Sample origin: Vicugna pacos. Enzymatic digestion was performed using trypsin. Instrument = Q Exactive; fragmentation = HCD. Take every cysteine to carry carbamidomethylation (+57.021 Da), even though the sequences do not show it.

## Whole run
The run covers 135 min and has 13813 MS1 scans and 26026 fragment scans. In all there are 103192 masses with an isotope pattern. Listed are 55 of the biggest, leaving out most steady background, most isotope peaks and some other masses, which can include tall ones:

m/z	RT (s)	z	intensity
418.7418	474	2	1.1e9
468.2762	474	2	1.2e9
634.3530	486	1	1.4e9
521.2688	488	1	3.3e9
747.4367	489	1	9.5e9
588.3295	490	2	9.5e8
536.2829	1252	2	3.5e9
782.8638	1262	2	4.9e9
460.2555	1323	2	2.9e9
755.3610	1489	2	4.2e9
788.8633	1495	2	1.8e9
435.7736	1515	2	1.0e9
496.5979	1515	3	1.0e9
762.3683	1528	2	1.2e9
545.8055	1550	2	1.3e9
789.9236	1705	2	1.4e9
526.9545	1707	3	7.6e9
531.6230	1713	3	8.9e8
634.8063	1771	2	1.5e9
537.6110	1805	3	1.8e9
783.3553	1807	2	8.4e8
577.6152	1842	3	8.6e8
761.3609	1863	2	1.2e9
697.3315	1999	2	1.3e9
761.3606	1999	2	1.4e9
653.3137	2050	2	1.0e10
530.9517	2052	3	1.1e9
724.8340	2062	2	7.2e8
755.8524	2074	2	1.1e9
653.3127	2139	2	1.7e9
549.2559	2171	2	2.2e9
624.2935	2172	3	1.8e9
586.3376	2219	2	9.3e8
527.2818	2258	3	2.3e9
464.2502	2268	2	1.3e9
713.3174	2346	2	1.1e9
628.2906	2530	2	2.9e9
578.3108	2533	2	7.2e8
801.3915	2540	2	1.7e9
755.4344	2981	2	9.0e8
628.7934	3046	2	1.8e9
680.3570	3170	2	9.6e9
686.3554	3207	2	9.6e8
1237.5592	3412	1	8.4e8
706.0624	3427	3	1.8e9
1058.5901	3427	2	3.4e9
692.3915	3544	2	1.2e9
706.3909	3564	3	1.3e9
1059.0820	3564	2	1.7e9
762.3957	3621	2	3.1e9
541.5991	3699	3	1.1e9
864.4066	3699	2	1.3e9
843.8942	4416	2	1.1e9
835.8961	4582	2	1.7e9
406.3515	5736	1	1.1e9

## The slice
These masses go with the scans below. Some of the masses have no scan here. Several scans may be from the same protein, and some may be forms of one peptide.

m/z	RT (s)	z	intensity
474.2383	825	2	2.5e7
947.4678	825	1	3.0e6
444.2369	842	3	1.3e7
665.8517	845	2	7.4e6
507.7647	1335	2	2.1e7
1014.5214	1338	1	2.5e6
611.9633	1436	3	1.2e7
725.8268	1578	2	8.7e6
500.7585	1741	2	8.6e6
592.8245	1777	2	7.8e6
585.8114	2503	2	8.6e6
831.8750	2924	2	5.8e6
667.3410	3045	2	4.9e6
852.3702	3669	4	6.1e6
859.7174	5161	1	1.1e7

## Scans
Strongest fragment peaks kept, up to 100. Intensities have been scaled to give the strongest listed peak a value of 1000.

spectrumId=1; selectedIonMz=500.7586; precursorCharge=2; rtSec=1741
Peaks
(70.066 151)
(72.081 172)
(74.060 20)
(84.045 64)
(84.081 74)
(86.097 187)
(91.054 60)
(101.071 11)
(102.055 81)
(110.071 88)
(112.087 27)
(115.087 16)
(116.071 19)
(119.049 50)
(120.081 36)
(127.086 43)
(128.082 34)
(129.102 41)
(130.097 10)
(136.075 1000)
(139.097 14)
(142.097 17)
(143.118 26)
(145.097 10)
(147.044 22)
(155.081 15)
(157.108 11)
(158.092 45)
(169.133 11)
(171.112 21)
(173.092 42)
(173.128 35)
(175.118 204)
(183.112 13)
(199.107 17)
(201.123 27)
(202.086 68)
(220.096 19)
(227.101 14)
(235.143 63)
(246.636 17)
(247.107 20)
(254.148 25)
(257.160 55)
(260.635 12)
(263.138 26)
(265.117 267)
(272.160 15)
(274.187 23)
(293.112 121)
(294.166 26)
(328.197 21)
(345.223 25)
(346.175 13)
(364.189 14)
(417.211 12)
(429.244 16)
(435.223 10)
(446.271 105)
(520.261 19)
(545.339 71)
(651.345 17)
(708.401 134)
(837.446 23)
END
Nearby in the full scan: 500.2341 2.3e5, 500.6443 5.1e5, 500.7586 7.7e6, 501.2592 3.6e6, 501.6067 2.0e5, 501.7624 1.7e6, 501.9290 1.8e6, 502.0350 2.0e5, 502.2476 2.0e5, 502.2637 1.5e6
Matches: {"YEYVTAVR": 0.99}
From: Serotransferrin (LOC102544452, A0ABM5CQ71)
Matched peaks: 72.081 [imm V]; 74.060 [imm T]; 84.045 [imm E-H2O]; 102.055 [imm E]; 112.087 [imm R-NH3]; 136.075 [imm Y]; 143.118 [int(AV-CO)]; 145.097 [int(TA-CO)]; 155.081 [int(TA-H2O)]; 157.108 [y1-H2O]; 158.092 [y1-NH3]; 171.112 [int(AV)]; 173.092 [int(TA)]; 173.128 [int(VT-CO)]; 175.118 [y1]; 183.112 [int(VT-H2O)]; 201.123 [int(VT)]; 235.143 [int(YV-CO)]; 254.148 [int(VTA-H2O)]; 257.160 [y2-NH3]; 263.138 [int(YV)]; 265.117 [a2]; 272.160 [int(VTA)]; 274.187 [y2]; 293.112 [b2]; 328.197 [y3-NH3]; 345.223 [y3]; 346.175 [int(YVT-H2O)]; 364.189 [int(YVT)]; 429.244 [y4-NH3]; 435.223 [int(YVTA)]; 446.271 [y4]; 545.339 [y5]; 708.401 [y6]; 837.446 [y7]

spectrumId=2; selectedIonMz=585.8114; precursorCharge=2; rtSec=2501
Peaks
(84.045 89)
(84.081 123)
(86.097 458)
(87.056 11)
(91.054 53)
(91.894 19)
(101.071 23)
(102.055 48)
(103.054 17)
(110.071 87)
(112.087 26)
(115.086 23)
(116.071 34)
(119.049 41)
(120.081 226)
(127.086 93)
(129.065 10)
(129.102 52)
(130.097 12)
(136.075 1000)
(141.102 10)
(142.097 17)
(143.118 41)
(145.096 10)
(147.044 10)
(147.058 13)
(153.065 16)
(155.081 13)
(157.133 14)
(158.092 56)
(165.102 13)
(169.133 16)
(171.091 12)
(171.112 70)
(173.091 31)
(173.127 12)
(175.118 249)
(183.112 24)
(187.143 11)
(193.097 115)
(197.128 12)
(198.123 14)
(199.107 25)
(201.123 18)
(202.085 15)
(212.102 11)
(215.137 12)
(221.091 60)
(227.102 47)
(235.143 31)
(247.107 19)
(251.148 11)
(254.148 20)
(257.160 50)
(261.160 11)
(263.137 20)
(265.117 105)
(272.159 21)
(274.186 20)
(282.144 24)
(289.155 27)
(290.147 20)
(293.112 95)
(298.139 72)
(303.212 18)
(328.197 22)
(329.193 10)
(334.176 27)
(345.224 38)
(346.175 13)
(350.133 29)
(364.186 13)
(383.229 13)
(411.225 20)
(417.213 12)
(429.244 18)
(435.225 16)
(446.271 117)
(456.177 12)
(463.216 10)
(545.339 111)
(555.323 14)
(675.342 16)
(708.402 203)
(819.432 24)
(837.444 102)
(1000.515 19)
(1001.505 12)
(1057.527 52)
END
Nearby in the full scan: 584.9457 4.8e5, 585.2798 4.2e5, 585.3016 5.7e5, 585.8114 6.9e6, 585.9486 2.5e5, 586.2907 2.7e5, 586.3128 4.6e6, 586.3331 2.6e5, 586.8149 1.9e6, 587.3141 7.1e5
Against scan 1, the neutral mass is about 170.11 Da heavier. Shared peaks include scan 1's y1, y2, y3, y4, y5, y6 and y7. Shifted by that mass: scan 1's b2 to 463.216 (b4 here).
Matches: {"LGYEYVTAVR": 0.99}
From: Serotransferrin (LOC102544452, A0ABM5CQ71)
Matched peaks: 84.045 [imm E-H2O]; 86.097 [imm L/I]; 102.055 [imm E]; 112.087 [imm R-NH3]; 136.075 [imm Y]; 143.118 [a2]; 145.096 [int(TA-CO)]; 155.081 [int(TA-H2O)]; 158.092 [y1-NH3]; 171.112 [b2]; 173.091 [int(TA)]; 173.127 [int(VT-CO)]; 175.118 [y1]; 183.112 [int(VT-H2O)]; 193.097 [int(GY-CO)]; 201.123 [int(VT)]; 221.091 [int(GY)]; 235.143 [int(YV-CO)]; 254.148 [int(VTA-H2O)]; 257.160 [y2-NH3]; 263.137 [int(YV)]; 265.117 [int(YE-CO)]; 272.159 [int(VTA)]; 274.186 [y2]; 293.112 [int(YE)]; 328.197 [y3-NH3]; 334.176 [b3]; 345.224 [y3]; 346.175 [int(YVT-H2O)]; 350.133 [int(GYE)]; 364.186 [int(YVT)]; 429.244 [y4-NH3]; 435.225 [a4]; 446.271 [y4]; 456.177 [int(YEY)]; 463.216 [b4]; 545.339 [y5]; 708.402 [y6]; 819.432 [y7-H2O]; 837.444 [y7]; 1000.515 [y8]; 1057.527 [y9]

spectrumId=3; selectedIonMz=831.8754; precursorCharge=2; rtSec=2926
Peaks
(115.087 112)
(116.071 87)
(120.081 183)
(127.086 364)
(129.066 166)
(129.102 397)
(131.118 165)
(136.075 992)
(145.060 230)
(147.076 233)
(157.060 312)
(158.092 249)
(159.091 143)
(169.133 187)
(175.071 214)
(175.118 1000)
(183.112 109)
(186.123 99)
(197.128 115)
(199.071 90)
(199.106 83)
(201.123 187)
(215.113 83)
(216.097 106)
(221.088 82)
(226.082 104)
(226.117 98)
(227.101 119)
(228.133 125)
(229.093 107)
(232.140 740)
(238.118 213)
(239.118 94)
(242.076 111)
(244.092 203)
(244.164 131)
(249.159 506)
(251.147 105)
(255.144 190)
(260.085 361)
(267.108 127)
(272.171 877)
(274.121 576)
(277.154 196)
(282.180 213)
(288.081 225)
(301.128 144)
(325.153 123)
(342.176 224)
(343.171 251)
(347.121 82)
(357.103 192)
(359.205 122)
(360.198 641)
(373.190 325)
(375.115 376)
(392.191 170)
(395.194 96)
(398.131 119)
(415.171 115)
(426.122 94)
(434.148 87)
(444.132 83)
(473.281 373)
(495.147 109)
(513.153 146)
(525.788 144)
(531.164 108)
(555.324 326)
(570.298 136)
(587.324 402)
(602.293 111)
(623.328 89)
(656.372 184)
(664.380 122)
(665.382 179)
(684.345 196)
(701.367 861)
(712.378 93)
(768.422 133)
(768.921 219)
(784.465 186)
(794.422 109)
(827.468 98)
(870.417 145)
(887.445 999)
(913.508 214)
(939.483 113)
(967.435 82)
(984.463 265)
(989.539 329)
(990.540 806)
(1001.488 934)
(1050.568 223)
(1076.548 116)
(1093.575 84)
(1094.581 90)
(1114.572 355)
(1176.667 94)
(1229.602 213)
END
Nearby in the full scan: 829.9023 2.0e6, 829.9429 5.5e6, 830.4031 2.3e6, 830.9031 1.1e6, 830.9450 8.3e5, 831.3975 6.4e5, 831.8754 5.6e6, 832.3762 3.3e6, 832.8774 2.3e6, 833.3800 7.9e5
Matches: {"SSSGDDLNWNNLQGR": 0.99}
From: Serotransferrin (LOC102544452, A0ABM5CQ71)
Matched peaks: 147.076 [a2]; 157.060 [b2-H2O]; 158.092 [y1-NH3]; 159.091 [imm W]; 175.071 [b2]; 175.118 [y1]; 215.113 [y2-NH3]; 232.140 [y2]; 242.076 [int(SGD-H2O)]; 244.092 [b3-H2O]; 260.085 [int(SGD)]; 288.081 [int(GDD)]; 342.176 [int(NNL)]; 343.171 [y3-NH3]; 347.121 [int(SSGD)]; 360.198 [y3]; 375.115 [int(SGDD)]; 415.171 [int(NWN)]; 434.148 [b5]; 473.281 [y4]; 531.164 [b6-H2O]; 570.298 [y5-NH3]; 587.324 [y5]; 684.345 [y6-NH3]; 701.367 [y6]; 870.417 [y7-NH3]; 887.445 [y7]; 984.463 [y8-NH3]; 1001.488 [y8]; 1114.572 [y9]; 1229.602 [y10]

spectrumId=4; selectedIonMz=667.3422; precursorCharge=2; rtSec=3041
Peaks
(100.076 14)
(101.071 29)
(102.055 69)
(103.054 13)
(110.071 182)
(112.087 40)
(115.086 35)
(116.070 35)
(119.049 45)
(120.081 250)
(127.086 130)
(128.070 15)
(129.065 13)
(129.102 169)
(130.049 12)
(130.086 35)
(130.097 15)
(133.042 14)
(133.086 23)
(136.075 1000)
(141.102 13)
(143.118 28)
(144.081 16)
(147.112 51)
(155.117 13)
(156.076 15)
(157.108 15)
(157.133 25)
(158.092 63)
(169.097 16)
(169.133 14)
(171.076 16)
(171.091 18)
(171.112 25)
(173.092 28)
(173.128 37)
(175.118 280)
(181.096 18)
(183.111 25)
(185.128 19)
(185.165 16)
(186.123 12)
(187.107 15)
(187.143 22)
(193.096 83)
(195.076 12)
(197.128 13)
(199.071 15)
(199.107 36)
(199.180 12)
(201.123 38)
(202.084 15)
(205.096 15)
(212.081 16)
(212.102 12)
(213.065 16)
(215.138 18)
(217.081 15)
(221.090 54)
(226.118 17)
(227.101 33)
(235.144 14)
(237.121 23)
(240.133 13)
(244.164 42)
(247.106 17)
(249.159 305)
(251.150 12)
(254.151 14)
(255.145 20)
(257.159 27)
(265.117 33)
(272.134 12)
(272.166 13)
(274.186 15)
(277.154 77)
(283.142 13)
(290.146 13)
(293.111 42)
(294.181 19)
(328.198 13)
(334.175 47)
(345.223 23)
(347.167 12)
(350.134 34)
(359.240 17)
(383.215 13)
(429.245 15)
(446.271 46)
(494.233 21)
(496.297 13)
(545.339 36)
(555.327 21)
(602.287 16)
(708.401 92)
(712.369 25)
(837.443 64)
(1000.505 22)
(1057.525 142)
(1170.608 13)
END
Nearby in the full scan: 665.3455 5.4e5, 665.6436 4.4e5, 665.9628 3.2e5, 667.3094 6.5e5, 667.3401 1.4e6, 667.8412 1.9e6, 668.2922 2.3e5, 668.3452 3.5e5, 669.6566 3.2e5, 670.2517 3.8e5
Compared with scan 2, the neutral mass is about 163.06 Da heavier. Recurring here: scan 2's y2, y3, y4, y5, y6, y7, y8 and y9. Moved by the same mass: scan 2's b2 to 334.175 (b3 here).
Matches: {"YLGYEYVTAVR": 0.99}
From: Serotransferrin (LOC102544452, A0ABM5CQ71)
Matched peaks: 102.055 [imm E]; 112.087 [imm R-NH3]; 136.075 [imm Y]; 143.118 [int(LG-CO)]; 157.108 [y1-H2O]; 158.092 [y1-NH3]; 171.112 [int(LG)]; 173.092 [int(TA)]; 173.128 [int(VT-CO)]; 175.118 [y1]; 183.111 [int(VT-H2O)]; 193.096 [int(GY-CO)]; 201.123 [int(VT)]; 221.090 [int(GY)]; 249.159 [a2]; 257.159 [y2-NH3]; 265.117 [int(YE-CO)]; 274.186 [y2]; 277.154 [b2]; 293.111 [int(YE)]; 328.198 [y3-NH3]; 334.175 [b3]; 345.223 [y3]; 350.134 [int(GYE)]; 429.245 [y4-NH3]; 446.271 [y4]; 545.339 [y5]; 708.401 [y6]; 837.443 [y7]; 1000.505 [y8]; 1057.525 [y9]; 1170.608 [y10]

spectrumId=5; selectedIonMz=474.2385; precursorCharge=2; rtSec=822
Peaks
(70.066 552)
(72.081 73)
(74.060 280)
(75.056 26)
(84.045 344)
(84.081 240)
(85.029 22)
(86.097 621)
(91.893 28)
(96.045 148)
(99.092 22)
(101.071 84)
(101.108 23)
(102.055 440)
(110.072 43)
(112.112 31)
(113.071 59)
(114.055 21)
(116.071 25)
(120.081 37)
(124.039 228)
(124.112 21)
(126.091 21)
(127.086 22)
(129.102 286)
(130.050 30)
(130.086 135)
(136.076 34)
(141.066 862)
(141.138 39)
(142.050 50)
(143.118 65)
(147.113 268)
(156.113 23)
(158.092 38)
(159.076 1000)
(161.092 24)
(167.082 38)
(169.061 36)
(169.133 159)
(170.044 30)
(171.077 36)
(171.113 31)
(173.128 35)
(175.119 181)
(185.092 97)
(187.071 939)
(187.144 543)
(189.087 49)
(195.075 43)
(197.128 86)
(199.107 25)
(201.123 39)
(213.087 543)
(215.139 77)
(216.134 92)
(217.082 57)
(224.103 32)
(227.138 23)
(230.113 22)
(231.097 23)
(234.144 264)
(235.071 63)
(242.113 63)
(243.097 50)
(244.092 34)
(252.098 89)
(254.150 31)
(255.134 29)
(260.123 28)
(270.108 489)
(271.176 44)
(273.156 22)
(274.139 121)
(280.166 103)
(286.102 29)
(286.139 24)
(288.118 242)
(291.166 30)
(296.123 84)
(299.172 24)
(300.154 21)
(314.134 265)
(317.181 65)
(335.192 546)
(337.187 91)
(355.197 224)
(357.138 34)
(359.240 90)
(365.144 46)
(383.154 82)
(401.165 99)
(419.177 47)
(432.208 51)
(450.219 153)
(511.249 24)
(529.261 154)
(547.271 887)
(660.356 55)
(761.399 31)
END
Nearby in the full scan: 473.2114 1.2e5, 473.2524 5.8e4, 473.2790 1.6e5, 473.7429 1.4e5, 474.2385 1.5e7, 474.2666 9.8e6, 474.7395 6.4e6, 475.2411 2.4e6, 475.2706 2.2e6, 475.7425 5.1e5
Matches: {"GETLPDTSK": 0.99}
From: Serotransferrin (LOC102544452, A0ABM5CQ71)
Matched peaks: 70.066 [imm P]; 74.060 [imm T]; 84.045 [imm E-H2O]; 84.081 [imm K-NH3]; 86.097 [imm L/I]; 101.108 [imm K]; 102.055 [imm E]; 129.102 [y1-H2O]; 130.086 [y1-NH3]; 147.113 [y1]; 159.076 [a2]; 161.092 [int(TS-CO)]; 169.061 [b2-H2O]; 171.077 [int(TS-H2O)]; 185.092 [int(PD-CO)]; 187.071 [b2]; 187.144 [int(TL-CO)]; 189.087 [int(TS)]; 197.128 [int(TL-H2O)]; 213.087 [int(PD)]; 215.139 [int(TL)]; 216.134 [y2-H2O]; 217.082 [int(DT)]; 231.097 [int(ET)]; 234.144 [y2]; 260.123 [a3]; 270.108 [b3-H2O]; 274.139 [y5(2+)]; 288.118 [b3]; 296.123 [int(PDT-H2O)]; 314.134 [int(PDT)]; 317.181 [y3-H2O]; 335.192 [y3]; 401.165 [int(PDTS)]; 432.208 [y4-H2O]; 450.219 [y4]; 529.261 [y5-H2O]; 547.271 [y5]; 660.356 [y6]; 761.399 [y7]

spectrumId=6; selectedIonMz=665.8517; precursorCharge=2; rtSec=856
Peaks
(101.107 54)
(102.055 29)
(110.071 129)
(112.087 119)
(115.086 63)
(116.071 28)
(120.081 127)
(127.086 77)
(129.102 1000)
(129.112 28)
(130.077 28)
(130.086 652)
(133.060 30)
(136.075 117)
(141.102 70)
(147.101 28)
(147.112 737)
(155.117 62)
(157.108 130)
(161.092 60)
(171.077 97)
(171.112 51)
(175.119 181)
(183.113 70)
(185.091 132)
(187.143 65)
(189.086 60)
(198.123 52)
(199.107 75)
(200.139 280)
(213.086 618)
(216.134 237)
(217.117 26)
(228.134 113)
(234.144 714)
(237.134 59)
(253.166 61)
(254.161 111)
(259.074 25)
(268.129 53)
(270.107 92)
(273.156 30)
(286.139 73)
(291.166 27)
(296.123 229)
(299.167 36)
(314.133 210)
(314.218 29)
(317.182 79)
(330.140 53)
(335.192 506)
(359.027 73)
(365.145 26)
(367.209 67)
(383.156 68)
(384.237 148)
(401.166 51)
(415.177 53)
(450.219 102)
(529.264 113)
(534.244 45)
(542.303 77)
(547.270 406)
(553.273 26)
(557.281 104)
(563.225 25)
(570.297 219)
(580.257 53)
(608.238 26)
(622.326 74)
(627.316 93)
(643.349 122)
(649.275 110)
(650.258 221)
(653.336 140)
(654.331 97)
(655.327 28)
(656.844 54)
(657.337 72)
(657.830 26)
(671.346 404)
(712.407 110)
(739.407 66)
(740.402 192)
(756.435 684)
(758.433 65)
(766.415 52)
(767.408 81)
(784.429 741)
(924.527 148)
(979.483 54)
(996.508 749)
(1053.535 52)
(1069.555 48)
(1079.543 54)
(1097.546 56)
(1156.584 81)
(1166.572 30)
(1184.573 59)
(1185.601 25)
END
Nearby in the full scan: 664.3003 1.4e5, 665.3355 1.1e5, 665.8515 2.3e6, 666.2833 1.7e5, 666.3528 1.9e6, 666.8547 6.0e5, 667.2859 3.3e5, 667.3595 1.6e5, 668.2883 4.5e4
Compared with scan 5, the neutral mass is about 383.23 Da heavier. The peaks in common include scan 5's y1, y2, y3, y4 and y5. Shifted by that mass: that scan's b2 to 570.297 (b5 here), b3 to 671.346 (b6 here).
Matches: {"NLRGETLPDTSK": 0.99}
From: Serotransferrin (LOC102544452, A0ABM5CQ71)
Matched peaks: 101.107 [imm K]; 102.055 [imm E]; 112.087 [imm R-NH3]; 129.102 [y1-H2O]; 129.112 [imm R]; 130.086 [y1-NH3]; 147.112 [y1]; 161.092 [int(TS-CO)]; 171.077 [int(TS-H2O)]; 185.091 [int(PD-CO)]; 189.086 [int(TS)]; 200.139 [a2]; 213.086 [int(PD)]; 216.134 [y2-H2O]; 217.117 [y2-NH3]; 228.134 [b2]; 234.144 [y2]; 296.123 [int(PDT-H2O)]; 314.133 [int(PDT)]; 317.182 [y3-H2O]; 335.192 [y3]; 367.209 [b3-NH3]; 384.237 [b3]; 401.166 [int(PDTS)]; 450.219 [y4]; 529.264 [y5-H2O]; 542.303 [a5]; 547.270 [y5]; 553.273 [b5-NH3]; 570.297 [b5]; 643.349 [a6]; 653.336 [b6-H2O]; 656.844 [precursor-H2O(2+)]; 657.337 [precursor-NH3(2+)]; 671.346 [b6]; 756.435 [a7]; 766.415 [b7-H2O]; 767.408 [b7-NH3]; 784.429 [b7]; 979.483 [b9-NH3]; 996.508 [b9]; 1069.555 [a10]; 1079.543 [b10-H2O]; 1097.546 [b10]; 1166.572 [b11-H2O]

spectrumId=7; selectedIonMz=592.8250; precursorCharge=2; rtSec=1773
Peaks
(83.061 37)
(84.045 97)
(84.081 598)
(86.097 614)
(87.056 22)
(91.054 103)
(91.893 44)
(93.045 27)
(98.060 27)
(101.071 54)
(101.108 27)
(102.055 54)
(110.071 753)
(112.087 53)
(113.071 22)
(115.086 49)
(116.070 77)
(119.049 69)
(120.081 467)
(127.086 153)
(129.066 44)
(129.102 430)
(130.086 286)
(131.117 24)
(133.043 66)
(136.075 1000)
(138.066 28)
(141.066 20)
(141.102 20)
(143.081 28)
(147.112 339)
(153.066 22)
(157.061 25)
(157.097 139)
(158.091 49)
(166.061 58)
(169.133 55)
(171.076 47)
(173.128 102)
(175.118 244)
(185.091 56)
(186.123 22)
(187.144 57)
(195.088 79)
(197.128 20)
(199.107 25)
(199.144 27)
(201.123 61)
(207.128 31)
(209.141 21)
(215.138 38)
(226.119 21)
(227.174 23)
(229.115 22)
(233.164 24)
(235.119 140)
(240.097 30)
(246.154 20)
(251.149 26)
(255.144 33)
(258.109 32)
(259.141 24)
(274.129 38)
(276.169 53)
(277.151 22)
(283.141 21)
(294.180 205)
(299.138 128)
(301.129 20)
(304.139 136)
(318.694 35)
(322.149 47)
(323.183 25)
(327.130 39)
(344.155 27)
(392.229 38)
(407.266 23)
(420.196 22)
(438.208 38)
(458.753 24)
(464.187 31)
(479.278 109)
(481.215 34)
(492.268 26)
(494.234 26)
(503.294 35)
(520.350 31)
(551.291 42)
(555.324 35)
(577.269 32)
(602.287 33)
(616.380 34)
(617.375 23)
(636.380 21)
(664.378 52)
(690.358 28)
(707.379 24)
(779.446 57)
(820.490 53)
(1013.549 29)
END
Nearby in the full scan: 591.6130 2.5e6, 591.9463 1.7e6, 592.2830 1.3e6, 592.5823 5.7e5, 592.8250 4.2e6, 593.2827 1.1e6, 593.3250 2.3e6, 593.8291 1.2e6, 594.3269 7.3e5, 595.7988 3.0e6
Matches: {"SPHGK[+43.0058]DLLFK": 0.80, "[+43.0058]-SPHGKDLLFK": 0.05}
The doubt is over which residue is modified.
From: Serotransferrin (LOC102544452, A0ABM5CQ71)
Matched peaks (best match): 84.081 [imm K-NH3]; 86.097 [imm L/I]; 101.108 [imm K]; 110.071 [imm H]; 120.081 [imm F]; 129.102 [y1-H2O]; 130.086 [y1-NH3]; 147.112 [y1]; 157.097 [a2]; 185.091 [b2]; 276.169 [y2-H2O]; 277.151 [y2-NH3]; 294.180 [y2]; 304.139 [b3-H2O]; 322.149 [b3]; 344.155 [int(GK[+43.0058]D)]; 407.266 [y3]; 481.215 [int(HGK[+43.0058]D)]; 492.268 [y8-NH3(2+)]; 520.350 [y4]

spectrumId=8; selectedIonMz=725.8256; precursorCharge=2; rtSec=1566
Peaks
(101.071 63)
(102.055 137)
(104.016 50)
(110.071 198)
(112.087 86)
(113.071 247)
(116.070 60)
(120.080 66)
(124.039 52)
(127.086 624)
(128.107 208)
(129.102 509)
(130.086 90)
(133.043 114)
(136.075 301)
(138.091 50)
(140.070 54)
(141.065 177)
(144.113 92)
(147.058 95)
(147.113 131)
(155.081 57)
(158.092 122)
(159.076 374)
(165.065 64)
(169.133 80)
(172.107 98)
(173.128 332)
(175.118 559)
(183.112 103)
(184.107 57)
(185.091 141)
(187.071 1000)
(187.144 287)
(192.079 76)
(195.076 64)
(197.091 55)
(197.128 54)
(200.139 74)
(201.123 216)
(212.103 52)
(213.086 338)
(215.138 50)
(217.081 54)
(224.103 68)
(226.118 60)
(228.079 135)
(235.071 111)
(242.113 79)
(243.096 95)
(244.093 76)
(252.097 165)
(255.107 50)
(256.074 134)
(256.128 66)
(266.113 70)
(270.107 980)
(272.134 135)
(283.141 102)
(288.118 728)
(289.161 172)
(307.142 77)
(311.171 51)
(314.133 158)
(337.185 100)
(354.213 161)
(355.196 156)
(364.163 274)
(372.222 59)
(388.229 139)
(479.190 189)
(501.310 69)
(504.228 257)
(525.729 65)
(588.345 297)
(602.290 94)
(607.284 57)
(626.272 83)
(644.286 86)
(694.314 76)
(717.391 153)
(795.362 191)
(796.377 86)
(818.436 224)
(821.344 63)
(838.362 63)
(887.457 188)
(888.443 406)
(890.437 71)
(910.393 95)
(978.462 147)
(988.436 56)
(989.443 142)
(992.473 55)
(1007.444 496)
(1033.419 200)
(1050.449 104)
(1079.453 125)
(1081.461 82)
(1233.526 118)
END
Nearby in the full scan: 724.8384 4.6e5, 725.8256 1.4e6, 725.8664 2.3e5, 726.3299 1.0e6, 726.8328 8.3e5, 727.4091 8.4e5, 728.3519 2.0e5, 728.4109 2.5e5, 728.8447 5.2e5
Matches: unassigned

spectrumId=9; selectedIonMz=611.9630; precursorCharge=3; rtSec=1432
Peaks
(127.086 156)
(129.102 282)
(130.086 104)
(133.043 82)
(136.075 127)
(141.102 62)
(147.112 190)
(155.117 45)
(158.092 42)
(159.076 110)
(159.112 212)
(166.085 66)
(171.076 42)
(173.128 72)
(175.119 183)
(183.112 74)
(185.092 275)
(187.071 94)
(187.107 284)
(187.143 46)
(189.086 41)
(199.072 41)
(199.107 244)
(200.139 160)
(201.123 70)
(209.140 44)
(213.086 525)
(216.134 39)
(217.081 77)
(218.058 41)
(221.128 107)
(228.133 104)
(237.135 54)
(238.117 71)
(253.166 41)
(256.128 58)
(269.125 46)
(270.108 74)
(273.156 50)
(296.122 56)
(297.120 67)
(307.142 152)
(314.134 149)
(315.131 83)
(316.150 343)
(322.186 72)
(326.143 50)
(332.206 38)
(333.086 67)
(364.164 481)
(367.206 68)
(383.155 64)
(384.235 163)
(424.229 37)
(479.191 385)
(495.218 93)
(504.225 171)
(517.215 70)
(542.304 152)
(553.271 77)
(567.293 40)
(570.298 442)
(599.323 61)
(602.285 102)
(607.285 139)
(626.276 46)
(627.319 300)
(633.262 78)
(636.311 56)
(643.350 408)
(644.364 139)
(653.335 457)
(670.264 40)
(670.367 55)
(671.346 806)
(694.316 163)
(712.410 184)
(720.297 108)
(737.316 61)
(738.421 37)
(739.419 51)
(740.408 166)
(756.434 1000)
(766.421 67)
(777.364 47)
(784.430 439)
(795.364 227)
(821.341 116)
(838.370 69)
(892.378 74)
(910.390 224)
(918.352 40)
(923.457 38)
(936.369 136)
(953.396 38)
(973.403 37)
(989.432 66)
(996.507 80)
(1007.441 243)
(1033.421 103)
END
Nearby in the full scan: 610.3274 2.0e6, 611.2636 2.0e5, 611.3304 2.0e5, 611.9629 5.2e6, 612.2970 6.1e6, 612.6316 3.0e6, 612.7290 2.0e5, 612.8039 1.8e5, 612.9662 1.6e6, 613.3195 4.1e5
Relative to scan 6, this peptide measures about 503.18 Da heavier. The peaks in common include that scan's b2, b3, b5, b6, b7, b9 and y1. Moved by the same mass: scan 6's y2 to 737.316 (y6 here), y3 to 838.370 (y7 here), y4 to 953.396 (y8 here).
Matches: {"NLRGETLPDTSK[+43.0058]DGCK": 0.50}
From: Serotransferrin (LOC102544452, A0ABM5CQ71), if the peptide is right
Matched peaks: 129.102 [y1-H2O]; 130.086 [y1-NH3]; 133.043 [imm C(cam)]; 147.112 [y1]; 200.139 [a2]; 228.133 [b2]; 296.122 [int(PDT-H2O)]; 307.142 [y2]; 314.134 [int(PDT)]; 333.086 [int(DGC)]; 364.164 [y3]; 367.206 [b3-NH3]; 384.235 [b3]; 424.229 [b4-NH3]; 479.191 [y4]; 517.215 [y9-NH3(2+)]; 542.304 [a5]; 553.271 [b5-NH3]; 570.298 [b5]; 633.262 [y5-NH3]; 643.350 [a6]; 653.335 [b6-H2O]; 671.346 [b6]; 720.297 [y6-NH3]; 737.316 [y6]; 756.434 [a7]; 766.421 [b7-H2O]; 784.430 [b7]; 795.364 [y14-NH3(2+)]; 821.341 [y7-NH3]; 838.370 [y7]; 936.369 [y8-NH3]; 953.396 [y8]; 996.507 [b9]; 1033.421 [y9-NH3]

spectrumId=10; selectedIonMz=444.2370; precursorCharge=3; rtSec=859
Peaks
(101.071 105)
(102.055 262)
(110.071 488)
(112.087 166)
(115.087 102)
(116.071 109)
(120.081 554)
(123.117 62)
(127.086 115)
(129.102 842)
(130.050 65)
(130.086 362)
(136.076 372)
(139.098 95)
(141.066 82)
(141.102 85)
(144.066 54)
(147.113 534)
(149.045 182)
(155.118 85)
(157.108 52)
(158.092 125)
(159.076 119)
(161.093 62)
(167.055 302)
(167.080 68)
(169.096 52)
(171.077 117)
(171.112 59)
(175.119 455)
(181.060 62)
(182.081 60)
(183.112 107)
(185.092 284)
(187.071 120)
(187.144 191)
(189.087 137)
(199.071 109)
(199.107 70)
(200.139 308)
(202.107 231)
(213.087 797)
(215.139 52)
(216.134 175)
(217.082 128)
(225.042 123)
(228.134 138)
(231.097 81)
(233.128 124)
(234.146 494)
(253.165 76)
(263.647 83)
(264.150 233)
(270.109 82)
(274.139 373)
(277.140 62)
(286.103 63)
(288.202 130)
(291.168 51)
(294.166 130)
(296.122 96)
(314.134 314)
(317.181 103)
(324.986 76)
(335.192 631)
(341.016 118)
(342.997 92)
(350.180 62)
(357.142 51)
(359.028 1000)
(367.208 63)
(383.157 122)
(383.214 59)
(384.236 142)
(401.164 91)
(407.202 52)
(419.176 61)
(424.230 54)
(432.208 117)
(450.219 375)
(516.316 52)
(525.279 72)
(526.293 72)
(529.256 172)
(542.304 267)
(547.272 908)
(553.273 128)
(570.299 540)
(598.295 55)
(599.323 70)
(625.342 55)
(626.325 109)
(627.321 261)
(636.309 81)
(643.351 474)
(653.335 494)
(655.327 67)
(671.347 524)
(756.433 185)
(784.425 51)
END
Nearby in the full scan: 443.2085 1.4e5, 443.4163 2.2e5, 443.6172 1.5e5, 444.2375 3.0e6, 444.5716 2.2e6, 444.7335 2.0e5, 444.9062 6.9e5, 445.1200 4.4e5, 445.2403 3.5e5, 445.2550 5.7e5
The same neutral mass as scan 6, at another charge and at about the same time. Shared peaks include that scan's b5, b6, b7, y1, y2, y3, y4 and y5.
Matches: {"NLRGETLPDTSK": 0.99}
From: Serotransferrin (LOC102544452, A0ABM5CQ71)
Matched peaks: 102.055 [imm E]; 112.087 [imm R-NH3]; 129.102 [y1-H2O]; 130.086 [y1-NH3]; 147.113 [y1]; 200.139 [a2]; 216.134 [y2-H2O]; 228.134 [b2]; 234.146 [y2]; 274.139 [y5(2+)]; 277.140 [b5-NH3(2+)]; 296.122 [int(PDT-H2O)]; 314.134 [int(PDT)]; 317.181 [y3-H2O]; 335.192 [y3]; 367.208 [b3-NH3]; 384.236 [b3]; 401.164 [int(PDTS)]; 424.230 [b4-NH3]; 432.208 [y4-H2O]; 450.219 [y4]; 529.256 [y5-H2O]; 542.304 [a5]; 547.272 [y5]; 553.273 [b5-NH3]; 570.299 [b5]; 643.351 [a6]; 653.335 [b6-H2O]; 671.347 [b6]; 756.433 [a7]; 784.425 [b7]

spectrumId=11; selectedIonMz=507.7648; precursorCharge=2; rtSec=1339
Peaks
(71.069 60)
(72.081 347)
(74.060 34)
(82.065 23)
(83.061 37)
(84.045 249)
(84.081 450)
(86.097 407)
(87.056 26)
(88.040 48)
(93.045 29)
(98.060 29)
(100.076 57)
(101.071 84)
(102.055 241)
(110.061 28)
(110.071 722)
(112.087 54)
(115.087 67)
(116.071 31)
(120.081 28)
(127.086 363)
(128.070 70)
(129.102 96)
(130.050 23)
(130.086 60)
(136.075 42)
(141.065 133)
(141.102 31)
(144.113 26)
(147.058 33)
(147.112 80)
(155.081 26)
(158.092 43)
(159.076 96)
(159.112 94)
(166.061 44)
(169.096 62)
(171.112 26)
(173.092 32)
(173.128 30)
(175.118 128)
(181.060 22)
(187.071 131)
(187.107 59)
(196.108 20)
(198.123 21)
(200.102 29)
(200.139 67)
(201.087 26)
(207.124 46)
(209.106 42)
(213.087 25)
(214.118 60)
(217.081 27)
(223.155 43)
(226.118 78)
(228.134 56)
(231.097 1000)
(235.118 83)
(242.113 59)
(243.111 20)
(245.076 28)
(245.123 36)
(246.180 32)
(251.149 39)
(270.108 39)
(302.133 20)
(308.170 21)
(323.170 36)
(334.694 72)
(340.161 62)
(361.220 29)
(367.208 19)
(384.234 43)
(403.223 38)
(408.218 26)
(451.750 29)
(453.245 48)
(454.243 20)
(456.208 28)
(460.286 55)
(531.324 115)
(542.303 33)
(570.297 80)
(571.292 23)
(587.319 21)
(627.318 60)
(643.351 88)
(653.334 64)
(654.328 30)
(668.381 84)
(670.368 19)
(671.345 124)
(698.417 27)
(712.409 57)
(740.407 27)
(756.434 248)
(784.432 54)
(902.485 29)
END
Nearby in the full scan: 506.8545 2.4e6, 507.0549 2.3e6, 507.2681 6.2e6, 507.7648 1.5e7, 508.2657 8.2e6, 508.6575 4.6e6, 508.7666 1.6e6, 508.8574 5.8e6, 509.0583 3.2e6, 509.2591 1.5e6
Compared with scan 6, the neutral mass is about 316.17 Da lighter. Shared peaks include scan 6's b2, b3, b5, b6 and b7. Moved by the same mass: that scan's y5 to 231.097 (y2 here).
Matches: {"NLRGETLPD": 0.95}
From: Serotransferrin (LOC102544452, A0ABM5CQ71)
Matched peaks: 74.060 [imm T]; 84.045 [imm E-H2O]; 86.097 [imm L/I]; 87.056 [a1]; 88.040 [imm D]; 102.055 [imm E]; 112.087 [imm R-NH3]; 200.139 [a2]; 213.087 [y2-H2O]; 228.134 [b2]; 231.097 [y2]; 367.208 [b3-NH3]; 384.234 [b3]; 542.303 [a5]; 570.297 [b5]; 643.351 [a6]; 653.334 [b6-H2O]; 671.345 [b6]; 756.434 [a7]; 784.432 [b7]

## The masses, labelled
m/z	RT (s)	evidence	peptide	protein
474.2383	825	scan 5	GETLPDTSK	Serotransferrin (A0ABM5CQ71)
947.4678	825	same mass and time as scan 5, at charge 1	GETLPDTSK	Serotransferrin (A0ABM5CQ71)
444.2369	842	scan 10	NLRGETLPDTSK	Serotransferrin (A0ABM5CQ71)
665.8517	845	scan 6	NLRGETLPDTSK	Serotransferrin (A0ABM5CQ71)
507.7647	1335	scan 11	NLRGETLPD	Serotransferrin (A0ABM5CQ71)
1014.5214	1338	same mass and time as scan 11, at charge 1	NLRGETLPD	Serotransferrin (A0ABM5CQ71)
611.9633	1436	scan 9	NLRGETLPDTSK[+43.0058]DGCK (uncertain)	Serotransferrin (A0ABM5CQ71), if the peptide is right
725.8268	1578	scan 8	no label	-
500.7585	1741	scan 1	YEYVTAVR	Serotransferrin (A0ABM5CQ71)
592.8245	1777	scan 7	SPHGK[+43.0058]DLLFK (site uncertain)	Serotransferrin (A0ABM5CQ71)
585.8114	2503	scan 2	LGYEYVTAVR	Serotransferrin (A0ABM5CQ71)
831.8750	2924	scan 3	SSSGDDLNWNNLQGR	Serotransferrin (A0ABM5CQ71)
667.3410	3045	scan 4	YLGYEYVTAVR	Serotransferrin (A0ABM5CQ71)
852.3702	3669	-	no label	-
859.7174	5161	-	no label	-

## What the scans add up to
- Scans 1, 2, 3, 4, 5, 6, 7, 10 and 11: 8 peptides of Serotransferrin (LOC102544452, A0ABM5CQ71). These scans cover residues 310-319, 337-359 and 458-472 of its 707 residues. Scan 9 may belong here too.